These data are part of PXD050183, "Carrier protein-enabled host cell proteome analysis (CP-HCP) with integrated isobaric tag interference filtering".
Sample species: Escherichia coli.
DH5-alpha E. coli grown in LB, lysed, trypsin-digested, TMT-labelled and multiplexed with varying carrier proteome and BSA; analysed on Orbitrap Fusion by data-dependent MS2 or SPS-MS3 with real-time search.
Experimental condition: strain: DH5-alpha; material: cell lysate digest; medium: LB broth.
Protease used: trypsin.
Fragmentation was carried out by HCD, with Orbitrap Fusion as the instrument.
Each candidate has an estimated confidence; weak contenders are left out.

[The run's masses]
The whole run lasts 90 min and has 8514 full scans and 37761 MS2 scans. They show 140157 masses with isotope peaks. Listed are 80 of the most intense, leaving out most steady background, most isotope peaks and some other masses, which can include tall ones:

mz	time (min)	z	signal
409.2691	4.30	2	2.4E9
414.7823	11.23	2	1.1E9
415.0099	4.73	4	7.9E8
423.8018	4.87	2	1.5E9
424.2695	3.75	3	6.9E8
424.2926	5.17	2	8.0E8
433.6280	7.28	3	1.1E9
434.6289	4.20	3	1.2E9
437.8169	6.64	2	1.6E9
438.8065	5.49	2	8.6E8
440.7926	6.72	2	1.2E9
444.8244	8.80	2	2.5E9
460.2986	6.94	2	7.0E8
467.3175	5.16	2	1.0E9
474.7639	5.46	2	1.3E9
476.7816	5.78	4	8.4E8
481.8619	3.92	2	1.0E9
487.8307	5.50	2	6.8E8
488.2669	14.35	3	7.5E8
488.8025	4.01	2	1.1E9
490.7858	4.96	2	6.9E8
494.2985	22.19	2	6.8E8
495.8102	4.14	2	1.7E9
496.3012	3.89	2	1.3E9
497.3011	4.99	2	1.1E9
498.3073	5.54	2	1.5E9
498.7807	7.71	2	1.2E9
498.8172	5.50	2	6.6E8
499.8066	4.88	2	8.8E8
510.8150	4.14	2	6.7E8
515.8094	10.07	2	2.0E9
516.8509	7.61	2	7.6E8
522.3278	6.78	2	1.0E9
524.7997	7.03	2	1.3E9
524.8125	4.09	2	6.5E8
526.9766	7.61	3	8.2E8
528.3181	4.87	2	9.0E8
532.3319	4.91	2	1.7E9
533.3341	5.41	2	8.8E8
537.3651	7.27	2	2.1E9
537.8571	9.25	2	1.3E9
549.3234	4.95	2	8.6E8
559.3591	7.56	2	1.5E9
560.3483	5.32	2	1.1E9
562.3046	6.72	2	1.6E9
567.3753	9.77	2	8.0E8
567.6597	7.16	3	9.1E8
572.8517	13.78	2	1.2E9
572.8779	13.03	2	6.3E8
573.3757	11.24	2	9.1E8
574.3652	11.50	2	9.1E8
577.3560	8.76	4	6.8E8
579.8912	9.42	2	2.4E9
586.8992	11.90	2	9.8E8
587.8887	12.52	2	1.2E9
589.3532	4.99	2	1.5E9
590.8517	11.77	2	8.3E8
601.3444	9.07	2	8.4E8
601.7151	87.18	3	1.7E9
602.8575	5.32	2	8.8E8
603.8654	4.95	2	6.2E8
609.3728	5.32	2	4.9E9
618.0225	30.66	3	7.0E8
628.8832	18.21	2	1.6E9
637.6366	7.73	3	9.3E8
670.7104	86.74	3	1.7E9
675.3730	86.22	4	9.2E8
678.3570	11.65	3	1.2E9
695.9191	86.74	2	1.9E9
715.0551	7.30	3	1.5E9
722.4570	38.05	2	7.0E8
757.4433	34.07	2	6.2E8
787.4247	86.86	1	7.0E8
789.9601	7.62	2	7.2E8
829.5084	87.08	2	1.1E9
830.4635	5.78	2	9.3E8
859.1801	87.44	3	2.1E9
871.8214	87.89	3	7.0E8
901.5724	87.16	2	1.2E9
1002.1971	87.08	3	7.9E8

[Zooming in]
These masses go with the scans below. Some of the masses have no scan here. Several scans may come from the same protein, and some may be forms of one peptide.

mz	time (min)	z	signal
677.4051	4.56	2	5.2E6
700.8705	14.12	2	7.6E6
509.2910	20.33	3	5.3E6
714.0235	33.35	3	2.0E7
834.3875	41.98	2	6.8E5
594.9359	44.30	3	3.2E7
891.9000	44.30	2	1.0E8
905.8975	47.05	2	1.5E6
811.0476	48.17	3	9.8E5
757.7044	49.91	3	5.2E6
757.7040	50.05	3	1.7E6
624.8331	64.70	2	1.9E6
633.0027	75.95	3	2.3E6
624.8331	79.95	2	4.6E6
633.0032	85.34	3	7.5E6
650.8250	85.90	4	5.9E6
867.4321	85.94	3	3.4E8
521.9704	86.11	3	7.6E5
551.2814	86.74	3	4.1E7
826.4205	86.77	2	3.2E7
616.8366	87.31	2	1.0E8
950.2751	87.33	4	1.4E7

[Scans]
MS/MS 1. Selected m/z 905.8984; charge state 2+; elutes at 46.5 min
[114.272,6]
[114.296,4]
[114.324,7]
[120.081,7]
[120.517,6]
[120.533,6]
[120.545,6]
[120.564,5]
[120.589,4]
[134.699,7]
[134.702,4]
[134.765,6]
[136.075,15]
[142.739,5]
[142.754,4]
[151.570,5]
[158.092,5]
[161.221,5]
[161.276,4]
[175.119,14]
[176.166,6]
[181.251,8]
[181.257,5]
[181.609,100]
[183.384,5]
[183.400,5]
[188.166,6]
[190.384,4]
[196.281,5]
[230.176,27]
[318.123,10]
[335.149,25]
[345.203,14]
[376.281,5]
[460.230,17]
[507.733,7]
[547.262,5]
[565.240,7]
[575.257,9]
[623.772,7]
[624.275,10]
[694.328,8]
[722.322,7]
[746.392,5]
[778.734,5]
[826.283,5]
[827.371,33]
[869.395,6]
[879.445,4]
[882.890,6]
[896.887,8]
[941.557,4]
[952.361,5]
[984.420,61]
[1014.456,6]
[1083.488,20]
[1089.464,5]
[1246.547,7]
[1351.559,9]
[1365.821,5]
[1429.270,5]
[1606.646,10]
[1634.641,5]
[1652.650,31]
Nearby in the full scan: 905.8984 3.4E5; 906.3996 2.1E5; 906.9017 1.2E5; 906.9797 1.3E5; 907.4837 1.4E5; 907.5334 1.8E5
Annotated peaks: 120.081: Imm-F; 136.075: Imm-Y; 158.092: y1-NH3; 175.119: y1; 318.123: y2-NH3; 335.149: y2; 345.203: b1; 460.230: b2; 547.262: a3; 565.240: y4; 575.257: b3; 694.328: a4; 722.322: b4; 827.371: y6; 869.395: b5; 896.887: precursor-H2O++; 984.420: b6; 1083.488: b7; 1089.464: y8; 1246.547: b8; 1351.559: y10
Call: [TMT6plex]-DDS[Formyl]FFDVYTEC[Carbamidomethyl]R, probability 85%
Protein: Tryptophanase (tnaA, P0A853)

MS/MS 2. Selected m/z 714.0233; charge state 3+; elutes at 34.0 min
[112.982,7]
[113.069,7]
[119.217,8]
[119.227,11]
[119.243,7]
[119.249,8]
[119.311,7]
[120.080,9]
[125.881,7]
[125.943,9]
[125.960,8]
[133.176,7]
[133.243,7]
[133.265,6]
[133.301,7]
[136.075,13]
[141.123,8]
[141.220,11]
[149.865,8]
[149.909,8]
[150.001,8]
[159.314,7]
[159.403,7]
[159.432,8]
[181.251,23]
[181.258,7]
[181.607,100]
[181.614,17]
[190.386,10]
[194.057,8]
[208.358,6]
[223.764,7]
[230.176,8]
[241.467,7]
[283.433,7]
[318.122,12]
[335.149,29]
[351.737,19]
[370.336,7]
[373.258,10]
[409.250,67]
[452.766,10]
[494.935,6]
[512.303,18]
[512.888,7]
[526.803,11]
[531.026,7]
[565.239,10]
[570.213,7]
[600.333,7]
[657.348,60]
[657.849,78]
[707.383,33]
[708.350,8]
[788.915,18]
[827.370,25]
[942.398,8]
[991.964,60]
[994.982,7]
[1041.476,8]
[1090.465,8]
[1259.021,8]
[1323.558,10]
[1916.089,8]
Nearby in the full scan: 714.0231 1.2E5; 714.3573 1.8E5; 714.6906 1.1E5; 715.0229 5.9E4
Against scan 1, this peptide measures about 329.27 Da heavier. The peaks in common include scan 1's y2, y4 and y6.
Annotated peaks: 120.080: Imm-F; 136.075: Imm-Y; 318.122: y2-NH3; 335.149: y2; 351.737: b2++; 409.250: b3++; 452.766: b4++; 565.239: y4; 657.348: b7++; 657.849: b7++ M+1; 708.350: precursor-NH3+++; 827.370: y6; 942.398: y7; 1323.558: y10
Call: [TMT6plex]-K[TMT6plex]DDSFFDVYTEC[Carbamidomethyl]R, probability 99%
Protein: Tryptophanase (tnaA, P0A853)

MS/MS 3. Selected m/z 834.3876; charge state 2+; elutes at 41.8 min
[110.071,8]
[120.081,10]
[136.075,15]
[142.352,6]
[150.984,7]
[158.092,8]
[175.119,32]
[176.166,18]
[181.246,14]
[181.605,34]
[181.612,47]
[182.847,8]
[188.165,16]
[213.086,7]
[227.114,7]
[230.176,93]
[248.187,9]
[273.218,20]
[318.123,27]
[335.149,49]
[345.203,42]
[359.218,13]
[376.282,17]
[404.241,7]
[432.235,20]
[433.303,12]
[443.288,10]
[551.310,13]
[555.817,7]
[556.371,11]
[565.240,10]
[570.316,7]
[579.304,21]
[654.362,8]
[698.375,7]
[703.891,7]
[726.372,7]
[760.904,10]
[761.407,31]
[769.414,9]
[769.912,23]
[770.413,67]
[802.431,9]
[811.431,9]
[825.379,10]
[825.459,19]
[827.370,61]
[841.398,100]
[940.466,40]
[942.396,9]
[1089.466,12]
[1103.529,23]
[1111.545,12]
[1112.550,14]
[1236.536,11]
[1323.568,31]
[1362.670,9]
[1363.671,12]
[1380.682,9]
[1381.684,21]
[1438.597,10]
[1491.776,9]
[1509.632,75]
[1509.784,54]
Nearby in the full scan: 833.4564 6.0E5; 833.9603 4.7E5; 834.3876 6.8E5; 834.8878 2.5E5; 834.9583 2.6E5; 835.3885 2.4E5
Compared with scan 2, this peptide measures about 472.29 Da lighter. Recurring here: that scan's y2, y4, y6, y7 and y10.
Annotated peaks: 120.081: Imm-F; 136.075: Imm-Y; 158.092: y1-NH3; 175.119: y1; 318.123: y2-NH3; 335.149: y2; 345.203: b1; 404.241: a2; 432.235: b2; 551.310: a3; 565.240: y4; 579.304: b3; 698.375: a4; 726.372: b4; 825.379: precursor-H2O++; 827.370: y6; 841.398: b5; 940.466: b6; 942.396: y7; 1089.466: y8; 1103.529: b7; 1236.536: y9; 1323.568: y10
Call: [TMT6plex]-DSFFDVYTEC[Carbamidomethyl]R, probability 99%
Protein: Tryptophanase (tnaA, P0A853)

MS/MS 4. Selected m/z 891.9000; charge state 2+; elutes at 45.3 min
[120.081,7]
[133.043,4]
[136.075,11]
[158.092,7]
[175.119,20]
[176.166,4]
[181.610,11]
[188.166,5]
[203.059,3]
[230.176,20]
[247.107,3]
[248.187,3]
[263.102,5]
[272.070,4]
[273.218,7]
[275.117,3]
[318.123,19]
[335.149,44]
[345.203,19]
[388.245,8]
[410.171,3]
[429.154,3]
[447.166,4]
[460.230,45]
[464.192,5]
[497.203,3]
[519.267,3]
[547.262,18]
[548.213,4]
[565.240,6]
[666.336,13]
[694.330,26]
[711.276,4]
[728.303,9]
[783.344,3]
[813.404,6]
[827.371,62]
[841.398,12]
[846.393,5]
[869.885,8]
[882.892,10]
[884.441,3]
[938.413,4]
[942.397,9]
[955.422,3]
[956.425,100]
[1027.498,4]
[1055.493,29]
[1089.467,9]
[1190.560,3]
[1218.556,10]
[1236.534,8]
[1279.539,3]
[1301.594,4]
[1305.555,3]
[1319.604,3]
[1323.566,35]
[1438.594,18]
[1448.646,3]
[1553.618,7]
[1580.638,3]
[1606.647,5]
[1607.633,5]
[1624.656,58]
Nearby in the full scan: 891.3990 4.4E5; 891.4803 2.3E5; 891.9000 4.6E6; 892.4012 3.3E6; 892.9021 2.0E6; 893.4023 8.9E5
Against scan 1, the neutral mass is about 28.00 Da lighter. Shared peaks include scan 1's b2, y1, y2, y4, y6 and y8. Shifted by that mass: scan 1's b3 to 547.262, b4 to 694.330, b5 to 841.398, b6 to 956.425, b7 to 1055.493.
Annotated peaks: 120.081: Imm-F; 133.043: Imm-C(cam); 136.075: Imm-Y; 158.092: y1-NH3; 175.119: y1; 263.102: FD internal; 318.123: y2-NH3; 335.149: y2; 410.171: FFD internal; 447.166: y3-NH3; 460.230: b2; 464.192: y3; 497.203: DSFF internal; 519.267: a3; 547.262: b3; 548.213: y4-NH3; 565.240: y4; 694.330: b4; 711.276: y5-NH3; 728.303: y5; 813.404: a5; 827.371: y6; 841.398: b5; 882.892: precursor-H2O++; 938.413: b6-H2O; 942.397: y7; 956.425: b6; 1027.498: a7; 1055.493: b7; 1089.467: y8; 1190.560: a8; 1218.556: b8; 1236.534: y9; 1301.594: b9-H2O; 1305.555: y10-H2O; 1319.604: b9; 1323.566: y10; 1438.594: y11; 1448.646: b10
Call: [TMT6plex]-DDSFFDVYTEC[Carbamidomethyl]R, probability 99%
Protein: Tryptophanase (tnaA, P0A853)

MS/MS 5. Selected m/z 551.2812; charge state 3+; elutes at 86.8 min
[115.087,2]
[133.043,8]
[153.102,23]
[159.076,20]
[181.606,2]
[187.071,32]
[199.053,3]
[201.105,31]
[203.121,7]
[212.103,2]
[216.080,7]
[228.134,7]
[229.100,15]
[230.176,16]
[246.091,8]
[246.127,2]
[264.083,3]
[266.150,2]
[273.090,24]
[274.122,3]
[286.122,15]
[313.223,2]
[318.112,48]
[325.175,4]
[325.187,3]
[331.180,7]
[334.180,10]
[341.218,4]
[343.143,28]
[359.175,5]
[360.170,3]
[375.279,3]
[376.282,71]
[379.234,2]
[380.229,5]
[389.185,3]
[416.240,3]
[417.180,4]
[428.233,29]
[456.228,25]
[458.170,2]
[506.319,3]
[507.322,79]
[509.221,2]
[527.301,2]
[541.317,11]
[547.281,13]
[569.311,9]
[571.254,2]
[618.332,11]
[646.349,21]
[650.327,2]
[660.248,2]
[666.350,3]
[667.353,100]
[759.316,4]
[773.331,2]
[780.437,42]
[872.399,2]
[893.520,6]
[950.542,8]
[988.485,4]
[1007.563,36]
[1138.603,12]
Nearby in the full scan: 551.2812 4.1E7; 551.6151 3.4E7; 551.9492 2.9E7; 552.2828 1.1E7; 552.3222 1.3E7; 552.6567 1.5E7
Annotated peaks: 133.043: Imm-C(cam); 159.076: a2; 187.071: b2; 201.105: PM-CO internal; 228.134: GGL internal; 229.100: PM internal; 246.091: MGG internal; 246.127: LC[Carbamidomethyl]-CO internal; 274.122: LC[Carbamidomethyl] internal; 286.122: PMG internal; 318.112: b3; 334.180: y3++; 341.218: GGLL internal; 343.143: PMGG internal; 359.175: MGGL internal; 376.282: y1; 389.185: a4; 417.180: b4; 456.228: PMGGL internal; 507.322: y2; 569.311: PMGGLL internal; 618.332: y9++; 650.327: y3-NH3; 667.353: y3; 759.316: b8; 780.437: y4; 872.399: b9; 893.520: y5; 950.542: y6; 1007.563: y7; 1138.603: y8
Call: DAMVPMGGLLC[Carbamidomethyl]MK[TMT6plex], probability 99%
Protein: Tryptophanase (tnaA, P0A853)

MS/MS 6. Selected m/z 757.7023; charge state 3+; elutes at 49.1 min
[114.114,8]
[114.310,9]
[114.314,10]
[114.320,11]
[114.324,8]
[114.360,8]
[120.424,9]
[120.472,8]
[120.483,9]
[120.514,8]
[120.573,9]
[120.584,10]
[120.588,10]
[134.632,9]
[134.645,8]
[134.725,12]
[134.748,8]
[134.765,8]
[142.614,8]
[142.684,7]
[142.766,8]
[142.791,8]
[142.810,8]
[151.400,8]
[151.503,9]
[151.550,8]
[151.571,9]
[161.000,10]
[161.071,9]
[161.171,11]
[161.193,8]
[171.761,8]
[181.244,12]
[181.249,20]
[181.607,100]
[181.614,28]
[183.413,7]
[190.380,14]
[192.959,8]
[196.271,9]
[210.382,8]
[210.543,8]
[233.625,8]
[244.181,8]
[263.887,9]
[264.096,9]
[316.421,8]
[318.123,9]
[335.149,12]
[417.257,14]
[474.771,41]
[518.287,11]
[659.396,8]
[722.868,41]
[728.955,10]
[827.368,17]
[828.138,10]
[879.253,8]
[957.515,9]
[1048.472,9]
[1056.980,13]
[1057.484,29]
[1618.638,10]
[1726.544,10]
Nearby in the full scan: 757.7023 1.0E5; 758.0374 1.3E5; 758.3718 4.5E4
Against scan 2, this peptide measures about 131.04 Da heavier. Recurring here: that scan's y2 and y6. Shifted by that mass, divided by the ion's charge: scan 2's b2++ to 417.257 (b3++ here), b3++ to 474.771 (b4++ here), b4++ to 518.287 (b5++ here), b7++ to 722.868 (b8++ here).
Annotated peaks: 318.123: y2-NH3; 335.149: y2; 417.257: b3++; 474.771: b4++; 518.287: b5++; 722.868: b8++; 827.368: y6
Call: [TMT6plex]-MK[TMT6plex]DDSFFDVYTEC[Carbamidomethyl]R, probability 60%
Protein: Tryptophanase (tnaA, P0A853), if the peptide is right

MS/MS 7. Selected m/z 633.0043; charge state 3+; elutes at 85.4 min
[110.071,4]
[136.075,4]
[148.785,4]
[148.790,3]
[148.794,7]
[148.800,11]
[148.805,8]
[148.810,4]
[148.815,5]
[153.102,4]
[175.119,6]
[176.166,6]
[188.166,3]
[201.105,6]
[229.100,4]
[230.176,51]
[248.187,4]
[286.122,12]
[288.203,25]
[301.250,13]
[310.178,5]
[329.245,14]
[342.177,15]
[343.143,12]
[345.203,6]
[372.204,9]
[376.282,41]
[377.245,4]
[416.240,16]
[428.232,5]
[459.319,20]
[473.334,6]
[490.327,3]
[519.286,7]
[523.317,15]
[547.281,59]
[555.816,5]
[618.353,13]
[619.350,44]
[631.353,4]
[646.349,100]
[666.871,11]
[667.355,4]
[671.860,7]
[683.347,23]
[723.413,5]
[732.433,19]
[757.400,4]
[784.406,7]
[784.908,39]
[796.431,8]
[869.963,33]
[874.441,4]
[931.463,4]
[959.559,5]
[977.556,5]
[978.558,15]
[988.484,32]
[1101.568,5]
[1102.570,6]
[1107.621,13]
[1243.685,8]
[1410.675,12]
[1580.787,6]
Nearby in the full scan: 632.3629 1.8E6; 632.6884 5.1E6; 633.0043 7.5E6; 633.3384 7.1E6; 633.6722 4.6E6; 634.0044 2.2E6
Annotated peaks: 286.122: PMG internal; 310.178: y3-CH4SO++; 342.177: y3++; 345.203: b1; 376.282: y1; 416.240: b2; 459.319: y2-CH4SO; 519.286: a3; 523.317: y2; 547.281: b3; 618.353: a4; 619.350: y3-CH4SO; 646.349: b4; 667.355: y10-NH3++; 683.347: y3; 732.433: y4-CH4SO; 796.431: y4; 874.441: b6; 931.463: b7; 959.559: y7-CH4SO; 988.484: b8; 1101.568: b9; 1102.570: b9 M+1
Call: [TMT6plex]-DAMVPMGGLLC[Carbamidomethyl]M[Oxidation]K[TMT6plex], probability 99%
Protein: Tryptophanase (tnaA, P0A853)

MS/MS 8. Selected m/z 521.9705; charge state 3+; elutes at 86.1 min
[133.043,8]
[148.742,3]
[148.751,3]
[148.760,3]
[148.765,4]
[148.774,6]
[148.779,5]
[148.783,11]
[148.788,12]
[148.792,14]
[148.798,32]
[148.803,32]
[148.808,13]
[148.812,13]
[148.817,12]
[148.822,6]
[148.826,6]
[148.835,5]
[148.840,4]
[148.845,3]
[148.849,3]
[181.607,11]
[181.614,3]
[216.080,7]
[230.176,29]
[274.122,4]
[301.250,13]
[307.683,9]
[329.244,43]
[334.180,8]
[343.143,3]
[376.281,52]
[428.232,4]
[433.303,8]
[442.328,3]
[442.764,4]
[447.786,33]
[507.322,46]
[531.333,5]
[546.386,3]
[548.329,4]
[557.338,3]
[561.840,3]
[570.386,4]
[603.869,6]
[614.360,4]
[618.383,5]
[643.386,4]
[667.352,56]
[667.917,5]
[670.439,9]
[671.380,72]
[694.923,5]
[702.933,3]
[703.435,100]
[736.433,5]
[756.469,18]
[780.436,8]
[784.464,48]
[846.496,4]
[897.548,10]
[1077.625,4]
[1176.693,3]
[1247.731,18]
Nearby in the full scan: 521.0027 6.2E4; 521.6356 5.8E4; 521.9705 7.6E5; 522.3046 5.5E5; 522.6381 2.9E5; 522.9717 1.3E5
Compared with scan 5, the neutral mass is about 87.93 Da lighter. Shared peaks include scan 5's y1, y2, y3, y3++ and y4. Shifted by that mass: that scan's b4 to 329.244 (b1 here), b8 to 671.380 (b5 here), b9 to 784.464 (b6 here).
Annotated peaks: 133.043: Imm-C(cam); 274.122: LC[Carbamidomethyl] internal; 301.250: a1; 329.244: b1; 334.180: y3++; 376.281: y1; 507.322: y2; 557.338: b3; 614.360: b4; 643.386: a5; 667.352: y3; 671.380: b5; 756.469: a6; 780.436: y4; 784.464: b6; 897.548: b7
Call: [TMT6plex]-VPMGGLLC[Carbamidomethyl]MK[TMT6plex], probability 99%
Protein: Tryptophanase (tnaA, P0A853)

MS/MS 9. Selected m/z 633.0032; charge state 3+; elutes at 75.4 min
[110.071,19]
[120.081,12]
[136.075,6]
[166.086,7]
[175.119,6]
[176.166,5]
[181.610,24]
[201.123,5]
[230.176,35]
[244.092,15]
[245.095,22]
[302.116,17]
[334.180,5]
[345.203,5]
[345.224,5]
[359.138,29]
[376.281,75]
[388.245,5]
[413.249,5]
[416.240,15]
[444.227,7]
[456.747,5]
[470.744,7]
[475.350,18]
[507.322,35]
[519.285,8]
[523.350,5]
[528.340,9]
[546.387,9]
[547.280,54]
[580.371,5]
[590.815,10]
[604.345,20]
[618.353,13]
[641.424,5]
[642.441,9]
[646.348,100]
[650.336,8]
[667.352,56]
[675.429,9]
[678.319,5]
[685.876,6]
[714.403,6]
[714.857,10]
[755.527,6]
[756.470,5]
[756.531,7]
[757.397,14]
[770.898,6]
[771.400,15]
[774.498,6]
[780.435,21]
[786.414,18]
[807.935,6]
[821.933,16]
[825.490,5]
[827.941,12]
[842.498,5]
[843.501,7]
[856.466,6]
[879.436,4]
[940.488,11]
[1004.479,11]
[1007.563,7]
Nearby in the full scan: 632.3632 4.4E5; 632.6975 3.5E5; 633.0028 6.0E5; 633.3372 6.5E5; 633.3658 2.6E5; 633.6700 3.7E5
Same precursor as scan 7, but 10 min earlier. A modification may sit on another residue here, which would move the fragments between the two sites. The peaks in common include that scan's b1, b2, b3, b4 and y1.
Annotated peaks: 245.095: PM[Oxidation] internal; 334.180: y3++; 345.203: b1; 376.281: y1; 388.245: a2; 416.240: b2; 507.322: y2; 519.285: a3; 547.280: b3; 618.353: a4; 646.348: b4; 650.336: y3-NH3; 667.352: y3; 780.435: y4; 940.488: b8-CH4SO; 1004.479: b8; 1007.563: y7
Call: [TMT6plex]-DAMVPM[Oxidation]GGLLC[Carbamidomethyl]MK[TMT6plex], probability 99%
Protein: Tryptophanase (tnaA, P0A853)

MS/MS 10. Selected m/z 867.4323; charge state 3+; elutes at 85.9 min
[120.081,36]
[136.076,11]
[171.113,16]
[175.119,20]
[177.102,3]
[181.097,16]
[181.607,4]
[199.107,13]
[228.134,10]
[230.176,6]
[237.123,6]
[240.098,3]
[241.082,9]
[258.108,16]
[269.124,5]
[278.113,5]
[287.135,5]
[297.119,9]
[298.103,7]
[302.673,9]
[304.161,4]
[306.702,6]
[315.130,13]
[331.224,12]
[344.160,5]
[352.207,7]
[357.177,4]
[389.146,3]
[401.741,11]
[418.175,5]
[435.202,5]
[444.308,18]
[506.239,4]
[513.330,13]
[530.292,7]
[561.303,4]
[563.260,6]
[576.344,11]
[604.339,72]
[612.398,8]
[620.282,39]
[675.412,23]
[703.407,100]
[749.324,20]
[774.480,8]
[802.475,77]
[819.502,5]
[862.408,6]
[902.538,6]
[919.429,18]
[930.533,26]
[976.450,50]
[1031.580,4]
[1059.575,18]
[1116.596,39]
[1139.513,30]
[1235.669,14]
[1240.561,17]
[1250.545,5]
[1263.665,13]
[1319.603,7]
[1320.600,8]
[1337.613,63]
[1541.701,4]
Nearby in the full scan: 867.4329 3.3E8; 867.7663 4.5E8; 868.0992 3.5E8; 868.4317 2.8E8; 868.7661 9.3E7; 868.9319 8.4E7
Annotated peaks: 120.081: Imm-F; 136.076: Imm-Y; 171.113: GL internal; 175.119: y1; 181.097: PT-H2O internal; 199.107: PT internal; 228.134: VQ internal; 240.098: QE-H2O internal; 258.108: QE internal; 278.113: YGG internal; 287.135: y2-NH3; 297.119: QEG-H2O internal; 304.161: y2; 315.130: QEG internal; 357.177: VQE internal; 389.146: GAME internal; 418.175: y3-NH3; 435.202: y3; 506.239: y4; 563.260: y5; 576.344: a3; 604.339: b3; 620.282: y6; 703.407: b4; 749.324: y7; 802.475: b5; 862.408: y8; 902.538: a6; 919.429: y9; 930.533: b6; 976.450: y10; 1031.580: a7; 1059.575: b7; 1116.596: b8; 1139.513: y11; 1235.669: a9; 1240.561: y12; 1263.665: b9; 1319.603: y13-H2O; 1320.600: y13-NH3; 1337.613: y13; 1541.701: y15
Call: [TMT6plex]-TLC[Carbamidomethyl]VVQEGFPTYGGLEGGAMER, probability 99%
Protein: Tryptophanase (tnaA, P0A853)

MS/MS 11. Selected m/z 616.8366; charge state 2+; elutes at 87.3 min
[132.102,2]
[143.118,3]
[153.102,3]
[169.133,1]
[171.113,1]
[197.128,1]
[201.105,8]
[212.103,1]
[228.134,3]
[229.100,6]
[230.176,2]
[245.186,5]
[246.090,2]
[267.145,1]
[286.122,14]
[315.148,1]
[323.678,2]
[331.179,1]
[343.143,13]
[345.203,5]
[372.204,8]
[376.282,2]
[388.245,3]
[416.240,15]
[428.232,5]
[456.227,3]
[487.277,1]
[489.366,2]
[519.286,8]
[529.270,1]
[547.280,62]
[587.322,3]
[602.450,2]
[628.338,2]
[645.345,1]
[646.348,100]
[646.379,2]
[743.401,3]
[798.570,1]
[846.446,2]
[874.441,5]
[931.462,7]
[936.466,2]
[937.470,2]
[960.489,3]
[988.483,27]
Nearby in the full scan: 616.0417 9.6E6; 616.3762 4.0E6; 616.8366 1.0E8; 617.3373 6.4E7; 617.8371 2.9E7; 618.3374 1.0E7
Against scan 9, the neutral mass is about 664.33 Da lighter. Recurring here: that scan's b1, b2, b3 and b4.
Annotated peaks: 132.102: y1; 143.118: GL-CO internal; 169.133: VP-CO internal; 171.113: GL internal; 197.128: VP internal; 201.105: PM-CO internal; 228.134: GGL internal; 229.100: PM internal; 245.186: y2; 246.090: MGG internal; 286.122: PMG internal; 343.143: PMGG internal; 345.203: b1; 388.245: a2; 416.240: b2; 456.227: PMGGL internal; 519.286: a3; 529.270: b3-H2O; 547.280: b3; 587.322: y6; 628.338: b4-H2O; 646.348: b4; 743.401: b5; 846.446: a6; 874.441: b6; 931.462: b7; 960.489: a8; 988.483: b8
Call: [TMT6plex]-DAMVPMGGLL, probability 99%
Protein: Tryptophanase (tnaA, P0A853)

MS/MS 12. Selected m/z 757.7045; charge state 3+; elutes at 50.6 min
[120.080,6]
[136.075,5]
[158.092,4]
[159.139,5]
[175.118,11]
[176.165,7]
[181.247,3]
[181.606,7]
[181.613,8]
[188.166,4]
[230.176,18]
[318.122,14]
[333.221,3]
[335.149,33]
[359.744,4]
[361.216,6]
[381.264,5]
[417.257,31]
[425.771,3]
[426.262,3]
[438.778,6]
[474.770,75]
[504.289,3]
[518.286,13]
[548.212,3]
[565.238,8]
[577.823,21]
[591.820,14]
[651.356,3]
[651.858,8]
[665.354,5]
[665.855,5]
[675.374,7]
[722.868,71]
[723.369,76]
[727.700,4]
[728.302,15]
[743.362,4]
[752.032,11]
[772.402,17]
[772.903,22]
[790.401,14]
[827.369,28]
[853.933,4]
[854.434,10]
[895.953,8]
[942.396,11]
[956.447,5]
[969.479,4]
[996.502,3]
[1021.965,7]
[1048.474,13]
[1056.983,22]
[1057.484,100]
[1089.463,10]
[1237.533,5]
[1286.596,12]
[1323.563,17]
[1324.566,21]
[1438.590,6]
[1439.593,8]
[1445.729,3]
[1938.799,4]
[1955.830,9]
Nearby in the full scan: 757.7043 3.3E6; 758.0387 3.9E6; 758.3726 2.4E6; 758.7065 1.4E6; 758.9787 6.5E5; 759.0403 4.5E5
Compared with scan 2, the neutral mass is about 131.04 Da heavier. Recurring here: that scan's y2, y4, y6, y7 and y10. Moved by the same mass, divided by the ion's charge: scan 2's b2++ to 417.257 (b3++ here), b3++ to 474.770 (b4++ here), b4++ to 518.286 (b5++ here), b7++ to 722.868 (b8++ here).
Annotated peaks: 120.080: Imm-F; 136.075: Imm-Y; 158.092: y1-NH3; 175.118: y1; 318.122: y2-NH3; 333.221: a1; 335.149: y2; 359.744: b2++; 361.216: b1; 417.257: b3++; 474.770: b4++; 518.286: b5++; 548.212: y4-NH3; 565.238: y4; 591.820: b6++; 665.354: b7++; 665.855: b7++ M+1; 722.868: b8++; 723.369: b8++ M+1; 728.302: y5; 752.032: precursor-NH3+++; 772.402: b9++; 772.903: b9++ M+1; 827.369: y6; 853.933: b10++; 895.953: b11-NH3++; 942.396: y7; 1089.463: y8; 1323.563: y10; 1324.566: y10 M+1; 1438.590: y11; 1439.593: y11 M+1
Call: [TMT6plex]-MK[TMT6plex]DDSFFDVYTEC[Carbamidomethyl]R, probability 99%
Protein: Tryptophanase (tnaA, P0A853)

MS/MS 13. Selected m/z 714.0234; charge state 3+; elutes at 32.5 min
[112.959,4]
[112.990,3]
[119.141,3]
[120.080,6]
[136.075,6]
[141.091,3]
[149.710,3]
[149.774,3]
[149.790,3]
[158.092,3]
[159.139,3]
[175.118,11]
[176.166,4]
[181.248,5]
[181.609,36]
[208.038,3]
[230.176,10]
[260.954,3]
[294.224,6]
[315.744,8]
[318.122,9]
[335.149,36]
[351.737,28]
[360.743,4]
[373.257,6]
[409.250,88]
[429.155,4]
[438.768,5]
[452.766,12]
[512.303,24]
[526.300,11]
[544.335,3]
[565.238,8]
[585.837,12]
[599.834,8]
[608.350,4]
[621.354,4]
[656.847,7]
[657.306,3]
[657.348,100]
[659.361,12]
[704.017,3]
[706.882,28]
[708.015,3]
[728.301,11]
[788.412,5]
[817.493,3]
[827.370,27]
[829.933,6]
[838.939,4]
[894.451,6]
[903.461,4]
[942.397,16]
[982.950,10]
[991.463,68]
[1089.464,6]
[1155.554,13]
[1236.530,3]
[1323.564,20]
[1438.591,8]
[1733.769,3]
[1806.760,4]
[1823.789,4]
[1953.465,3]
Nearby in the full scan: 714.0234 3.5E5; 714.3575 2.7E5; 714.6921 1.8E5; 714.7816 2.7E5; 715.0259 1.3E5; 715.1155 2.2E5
The same precursor as scan 2, but 2 min earlier. Recurring here: that scan's b3++, b4++, b7++, y2, y4, y6, y7 and y10.
Annotated peaks: 120.080: Imm-F; 136.075: Imm-Y; 158.092: y1-NH3; 175.118: y1; 294.224: b1++; 318.122: y2-NH3; 335.149: y2; 351.737: b2++; 409.250: b3++; 452.766: b4++; 526.300: b5++; 565.238: y4; 599.834: b6++; 657.348: b7++; 706.882: b8++; 708.015: precursor-H2O+++; 728.301: y5; 788.412: b9++; 817.493: b3; 827.370: y6; 829.933: b10-H2O++; 838.939: b10++; 894.451: b11-H2O++; 903.461: b11++; 942.397: y7; 1089.464: y8; 1236.530: y9; 1323.564: y10; 1438.591: y11
Call: [TMT6plex]-K[TMT6plex]DDSFFDVYTEC[Carbamidomethyl]R, probability 99%
Protein: Tryptophanase (tnaA, P0A853)

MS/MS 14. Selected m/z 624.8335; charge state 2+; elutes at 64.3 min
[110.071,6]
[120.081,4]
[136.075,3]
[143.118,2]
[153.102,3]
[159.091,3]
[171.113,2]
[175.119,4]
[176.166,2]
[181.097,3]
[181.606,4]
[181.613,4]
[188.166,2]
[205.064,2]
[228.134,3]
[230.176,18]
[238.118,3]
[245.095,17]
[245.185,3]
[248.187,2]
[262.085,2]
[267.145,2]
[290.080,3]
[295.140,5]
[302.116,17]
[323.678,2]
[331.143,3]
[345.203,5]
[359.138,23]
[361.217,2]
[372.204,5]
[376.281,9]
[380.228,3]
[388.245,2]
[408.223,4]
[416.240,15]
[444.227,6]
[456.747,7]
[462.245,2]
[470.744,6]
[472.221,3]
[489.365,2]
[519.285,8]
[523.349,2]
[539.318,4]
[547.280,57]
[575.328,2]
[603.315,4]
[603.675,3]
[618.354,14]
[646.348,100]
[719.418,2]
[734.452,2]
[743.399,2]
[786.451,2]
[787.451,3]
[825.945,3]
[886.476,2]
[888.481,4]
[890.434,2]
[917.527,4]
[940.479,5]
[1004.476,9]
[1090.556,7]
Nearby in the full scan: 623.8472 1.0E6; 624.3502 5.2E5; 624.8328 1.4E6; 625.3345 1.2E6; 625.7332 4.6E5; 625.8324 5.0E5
Compared with scan 11, this peptide measures about 15.99 Da heavier. Recurring here: scan 11's b1, b2, b3, b4, b5 and y2. Shifted by that mass: scan 11's b6 to 890.434, b8 to 1004.476, y6 to 603.315.
Annotated peaks: 143.118: GL-CO internal; 171.113: GL internal; 205.064: M[Oxidation]G internal; 228.134: GGL internal; 245.095: PM[Oxidation] internal; 245.185: y2; 262.085: M[Oxidation]GG internal; 302.116: PM[Oxidation]G internal; 345.203: b1; 359.138: PM[Oxidation]GG internal; 388.245: a2; 416.240: b2; 472.221: PM[Oxidation]GGL internal; 519.285: a3; 539.318: y6-CH4SO; 547.280: b3; 603.315: y6; 618.354: a4; 646.348: b4; 743.399: b5; 890.434: b6; 940.479: b8-CH4SO; 1004.476: b8
Call: [TMT6plex]-DAMVPM[Oxidation]GGLL, probability 99%
Protein: Tryptophanase (tnaA, P0A853)

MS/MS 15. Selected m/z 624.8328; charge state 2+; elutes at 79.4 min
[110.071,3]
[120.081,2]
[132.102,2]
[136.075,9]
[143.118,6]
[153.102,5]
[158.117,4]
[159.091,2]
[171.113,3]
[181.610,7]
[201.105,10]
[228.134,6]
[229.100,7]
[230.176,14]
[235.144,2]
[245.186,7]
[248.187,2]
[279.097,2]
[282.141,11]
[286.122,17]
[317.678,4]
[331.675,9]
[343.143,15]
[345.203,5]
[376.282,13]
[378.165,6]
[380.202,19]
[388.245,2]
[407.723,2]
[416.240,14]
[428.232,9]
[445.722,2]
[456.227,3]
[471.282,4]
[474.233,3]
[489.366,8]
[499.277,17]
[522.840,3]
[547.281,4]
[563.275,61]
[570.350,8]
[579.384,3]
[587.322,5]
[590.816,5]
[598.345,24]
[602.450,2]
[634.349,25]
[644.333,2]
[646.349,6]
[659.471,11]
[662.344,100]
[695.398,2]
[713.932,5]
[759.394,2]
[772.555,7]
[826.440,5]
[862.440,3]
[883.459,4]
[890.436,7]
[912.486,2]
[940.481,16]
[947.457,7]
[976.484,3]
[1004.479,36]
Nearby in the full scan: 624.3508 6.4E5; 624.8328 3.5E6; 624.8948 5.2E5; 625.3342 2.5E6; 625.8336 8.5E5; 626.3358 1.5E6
The same precursor as scan 14, but 15 min later. A modification may sit on another residue here, which would move the fragments between the two sites. The peaks in common include that scan's b1, b2, b6, b8 and y2.
Annotated peaks: 132.102: y1; 143.118: GL-CO internal; 171.113: GL internal; 201.105: PM-CO internal; 228.134: GGL internal; 229.100: PM internal; 245.186: y2; 286.122: PMG internal; 343.143: PMGG internal; 345.203: b1; 388.245: a2; 416.240: b2; 456.227: PMGGL internal; 499.277: b3-CH4SO; 563.275: b3; 587.322: y6; 598.345: b4-CH4SO; 634.349: a4; 644.333: b4-H2O; 662.344: b4; 695.398: b5-CH4SO; 759.394: b5; 826.440: b6-CH4SO; 862.440: a6; 883.459: b7-CH4SO; 890.436: b6; 940.481: b8-CH4SO; 947.457: b7; 976.484: a8; 1004.479: b8
Call: [TMT6plex]-DAM[Oxidation]VPMGGLL, probability 99%
Protein: Tryptophanase (tnaA, P0A853)

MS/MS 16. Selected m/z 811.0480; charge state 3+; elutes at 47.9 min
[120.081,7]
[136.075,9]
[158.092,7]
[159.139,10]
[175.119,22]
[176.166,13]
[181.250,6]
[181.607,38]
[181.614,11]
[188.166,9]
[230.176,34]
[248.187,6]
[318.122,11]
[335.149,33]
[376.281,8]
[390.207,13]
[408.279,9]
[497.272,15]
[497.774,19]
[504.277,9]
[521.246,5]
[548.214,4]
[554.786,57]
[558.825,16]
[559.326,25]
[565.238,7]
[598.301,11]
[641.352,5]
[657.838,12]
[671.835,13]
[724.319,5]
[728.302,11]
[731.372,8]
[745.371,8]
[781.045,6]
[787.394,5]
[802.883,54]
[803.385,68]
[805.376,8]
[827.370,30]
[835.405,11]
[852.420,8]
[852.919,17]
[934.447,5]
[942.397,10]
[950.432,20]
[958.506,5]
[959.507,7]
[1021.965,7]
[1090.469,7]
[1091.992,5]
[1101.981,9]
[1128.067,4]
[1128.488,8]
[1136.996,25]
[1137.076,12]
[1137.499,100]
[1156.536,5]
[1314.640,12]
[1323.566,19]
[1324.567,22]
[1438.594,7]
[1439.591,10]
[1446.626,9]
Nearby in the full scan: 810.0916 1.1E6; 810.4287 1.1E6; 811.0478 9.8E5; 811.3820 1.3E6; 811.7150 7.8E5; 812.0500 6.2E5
Against scan 12, this peptide measures about 160.03 Da heavier. Recurring here: scan 12's y1, y2, y4, y5, y6, y7, y10 and y11. Shifted by that mass, divided by the ion's charge: scan 12's b1 to 521.246 (b2 here), b3++ to 497.272 (b4++ here), b4++ to 554.786 (b5++ here), b5++ to 598.301 (b6++ here), b6++ to 671.835 (b7++ here).
Annotated peaks: 120.081: Imm-F; 136.075: Imm-Y; 158.092: y1-NH3; 175.119: y1; 318.122: y2-NH3; 335.149: y2; 390.207: b1; 497.272: b4++; 521.246: b2; 548.214: y4-NH3; 554.786: b5++; 565.238: y4; 598.301: b6++; 671.835: b7++; 728.302: y5; 745.371: b8++; 802.883: b9++; 803.385: b9++ M+1; 805.376: precursor-NH3+++; 827.370: y6; 852.420: b10++; 942.397: y7; 1323.566: y10; 1324.567: y10 M+1; 1438.594: y11; 1439.591: y11 M+1
Call: [TMT6plex]-C[Carbamidomethyl]MK[TMT6plex]DDSFFDVYTEC[Carbamidomethyl]R, probability 99%
Protein: Tryptophanase (tnaA, P0A853)

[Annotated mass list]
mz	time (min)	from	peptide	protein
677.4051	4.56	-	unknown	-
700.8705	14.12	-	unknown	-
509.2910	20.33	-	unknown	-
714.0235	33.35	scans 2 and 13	[TMT6plex]-K[TMT6plex]DDSFFDVYTEC[Carbamidomethyl]R	tnaA
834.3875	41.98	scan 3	[TMT6plex]-DSFFDVYTEC[Carbamidomethyl]R	tnaA
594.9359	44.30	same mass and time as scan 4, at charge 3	[TMT6plex]-DDSFFDVYTEC[Carbamidomethyl]R	tnaA
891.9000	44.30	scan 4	[TMT6plex]-DDSFFDVYTEC[Carbamidomethyl]R	tnaA
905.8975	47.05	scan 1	[TMT6plex]-DDS[Formyl]FFDVYTEC[Carbamidomethyl]R	tnaA
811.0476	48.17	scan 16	[TMT6plex]-C[Carbamidomethyl]MK[TMT6plex]DDSFFDVYTEC[Carbamidomethyl]R	tnaA
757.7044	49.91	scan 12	[TMT6plex]-MK[TMT6plex]DDSFFDVYTEC[Carbamidomethyl]R	tnaA
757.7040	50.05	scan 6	[TMT6plex]-MK[TMT6plex]DDSFFDVYTEC[Carbamidomethyl]R (uncertain)	tnaA, if the peptide is right
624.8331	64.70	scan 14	[TMT6plex]-DAMVPM[Oxidation]GGLL	tnaA
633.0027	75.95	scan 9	[TMT6plex]-DAMVPM[Oxidation]GGLLC[Carbamidomethyl]MK[TMT6plex]	tnaA
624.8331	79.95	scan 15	[TMT6plex]-DAM[Oxidation]VPMGGLL	tnaA
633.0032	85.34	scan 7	[TMT6plex]-DAMVPMGGLLC[Carbamidomethyl]M[Oxidation]K[TMT6plex]	tnaA
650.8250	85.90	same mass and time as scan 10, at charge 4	[TMT6plex]-TLC[Carbamidomethyl]VVQEGFPTYGGLEGGAMER	tnaA
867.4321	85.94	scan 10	[TMT6plex]-TLC[Carbamidomethyl]VVQEGFPTYGGLEGGAMER	tnaA
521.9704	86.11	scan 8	[TMT6plex]-VPMGGLLC[Carbamidomethyl]MK[TMT6plex]	tnaA
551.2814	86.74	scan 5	DAMVPMGGLLC[Carbamidomethyl]MK[TMT6plex]	tnaA
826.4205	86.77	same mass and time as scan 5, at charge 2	DAMVPMGGLLC[Carbamidomethyl]MK[TMT6plex]	tnaA
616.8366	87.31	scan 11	[TMT6plex]-DAMVPMGGLL	tnaA
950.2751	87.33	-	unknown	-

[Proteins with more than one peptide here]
- Scans 1, 2, 3, 4, 5, 7, 8, 9, 10, 11, 12, 13, 14, 15 and 16: 9 peptides of Tryptophanase (tnaA, P0A853). These scans cover residues 271-317 of its 471 residues. Scan 6 may belong here too.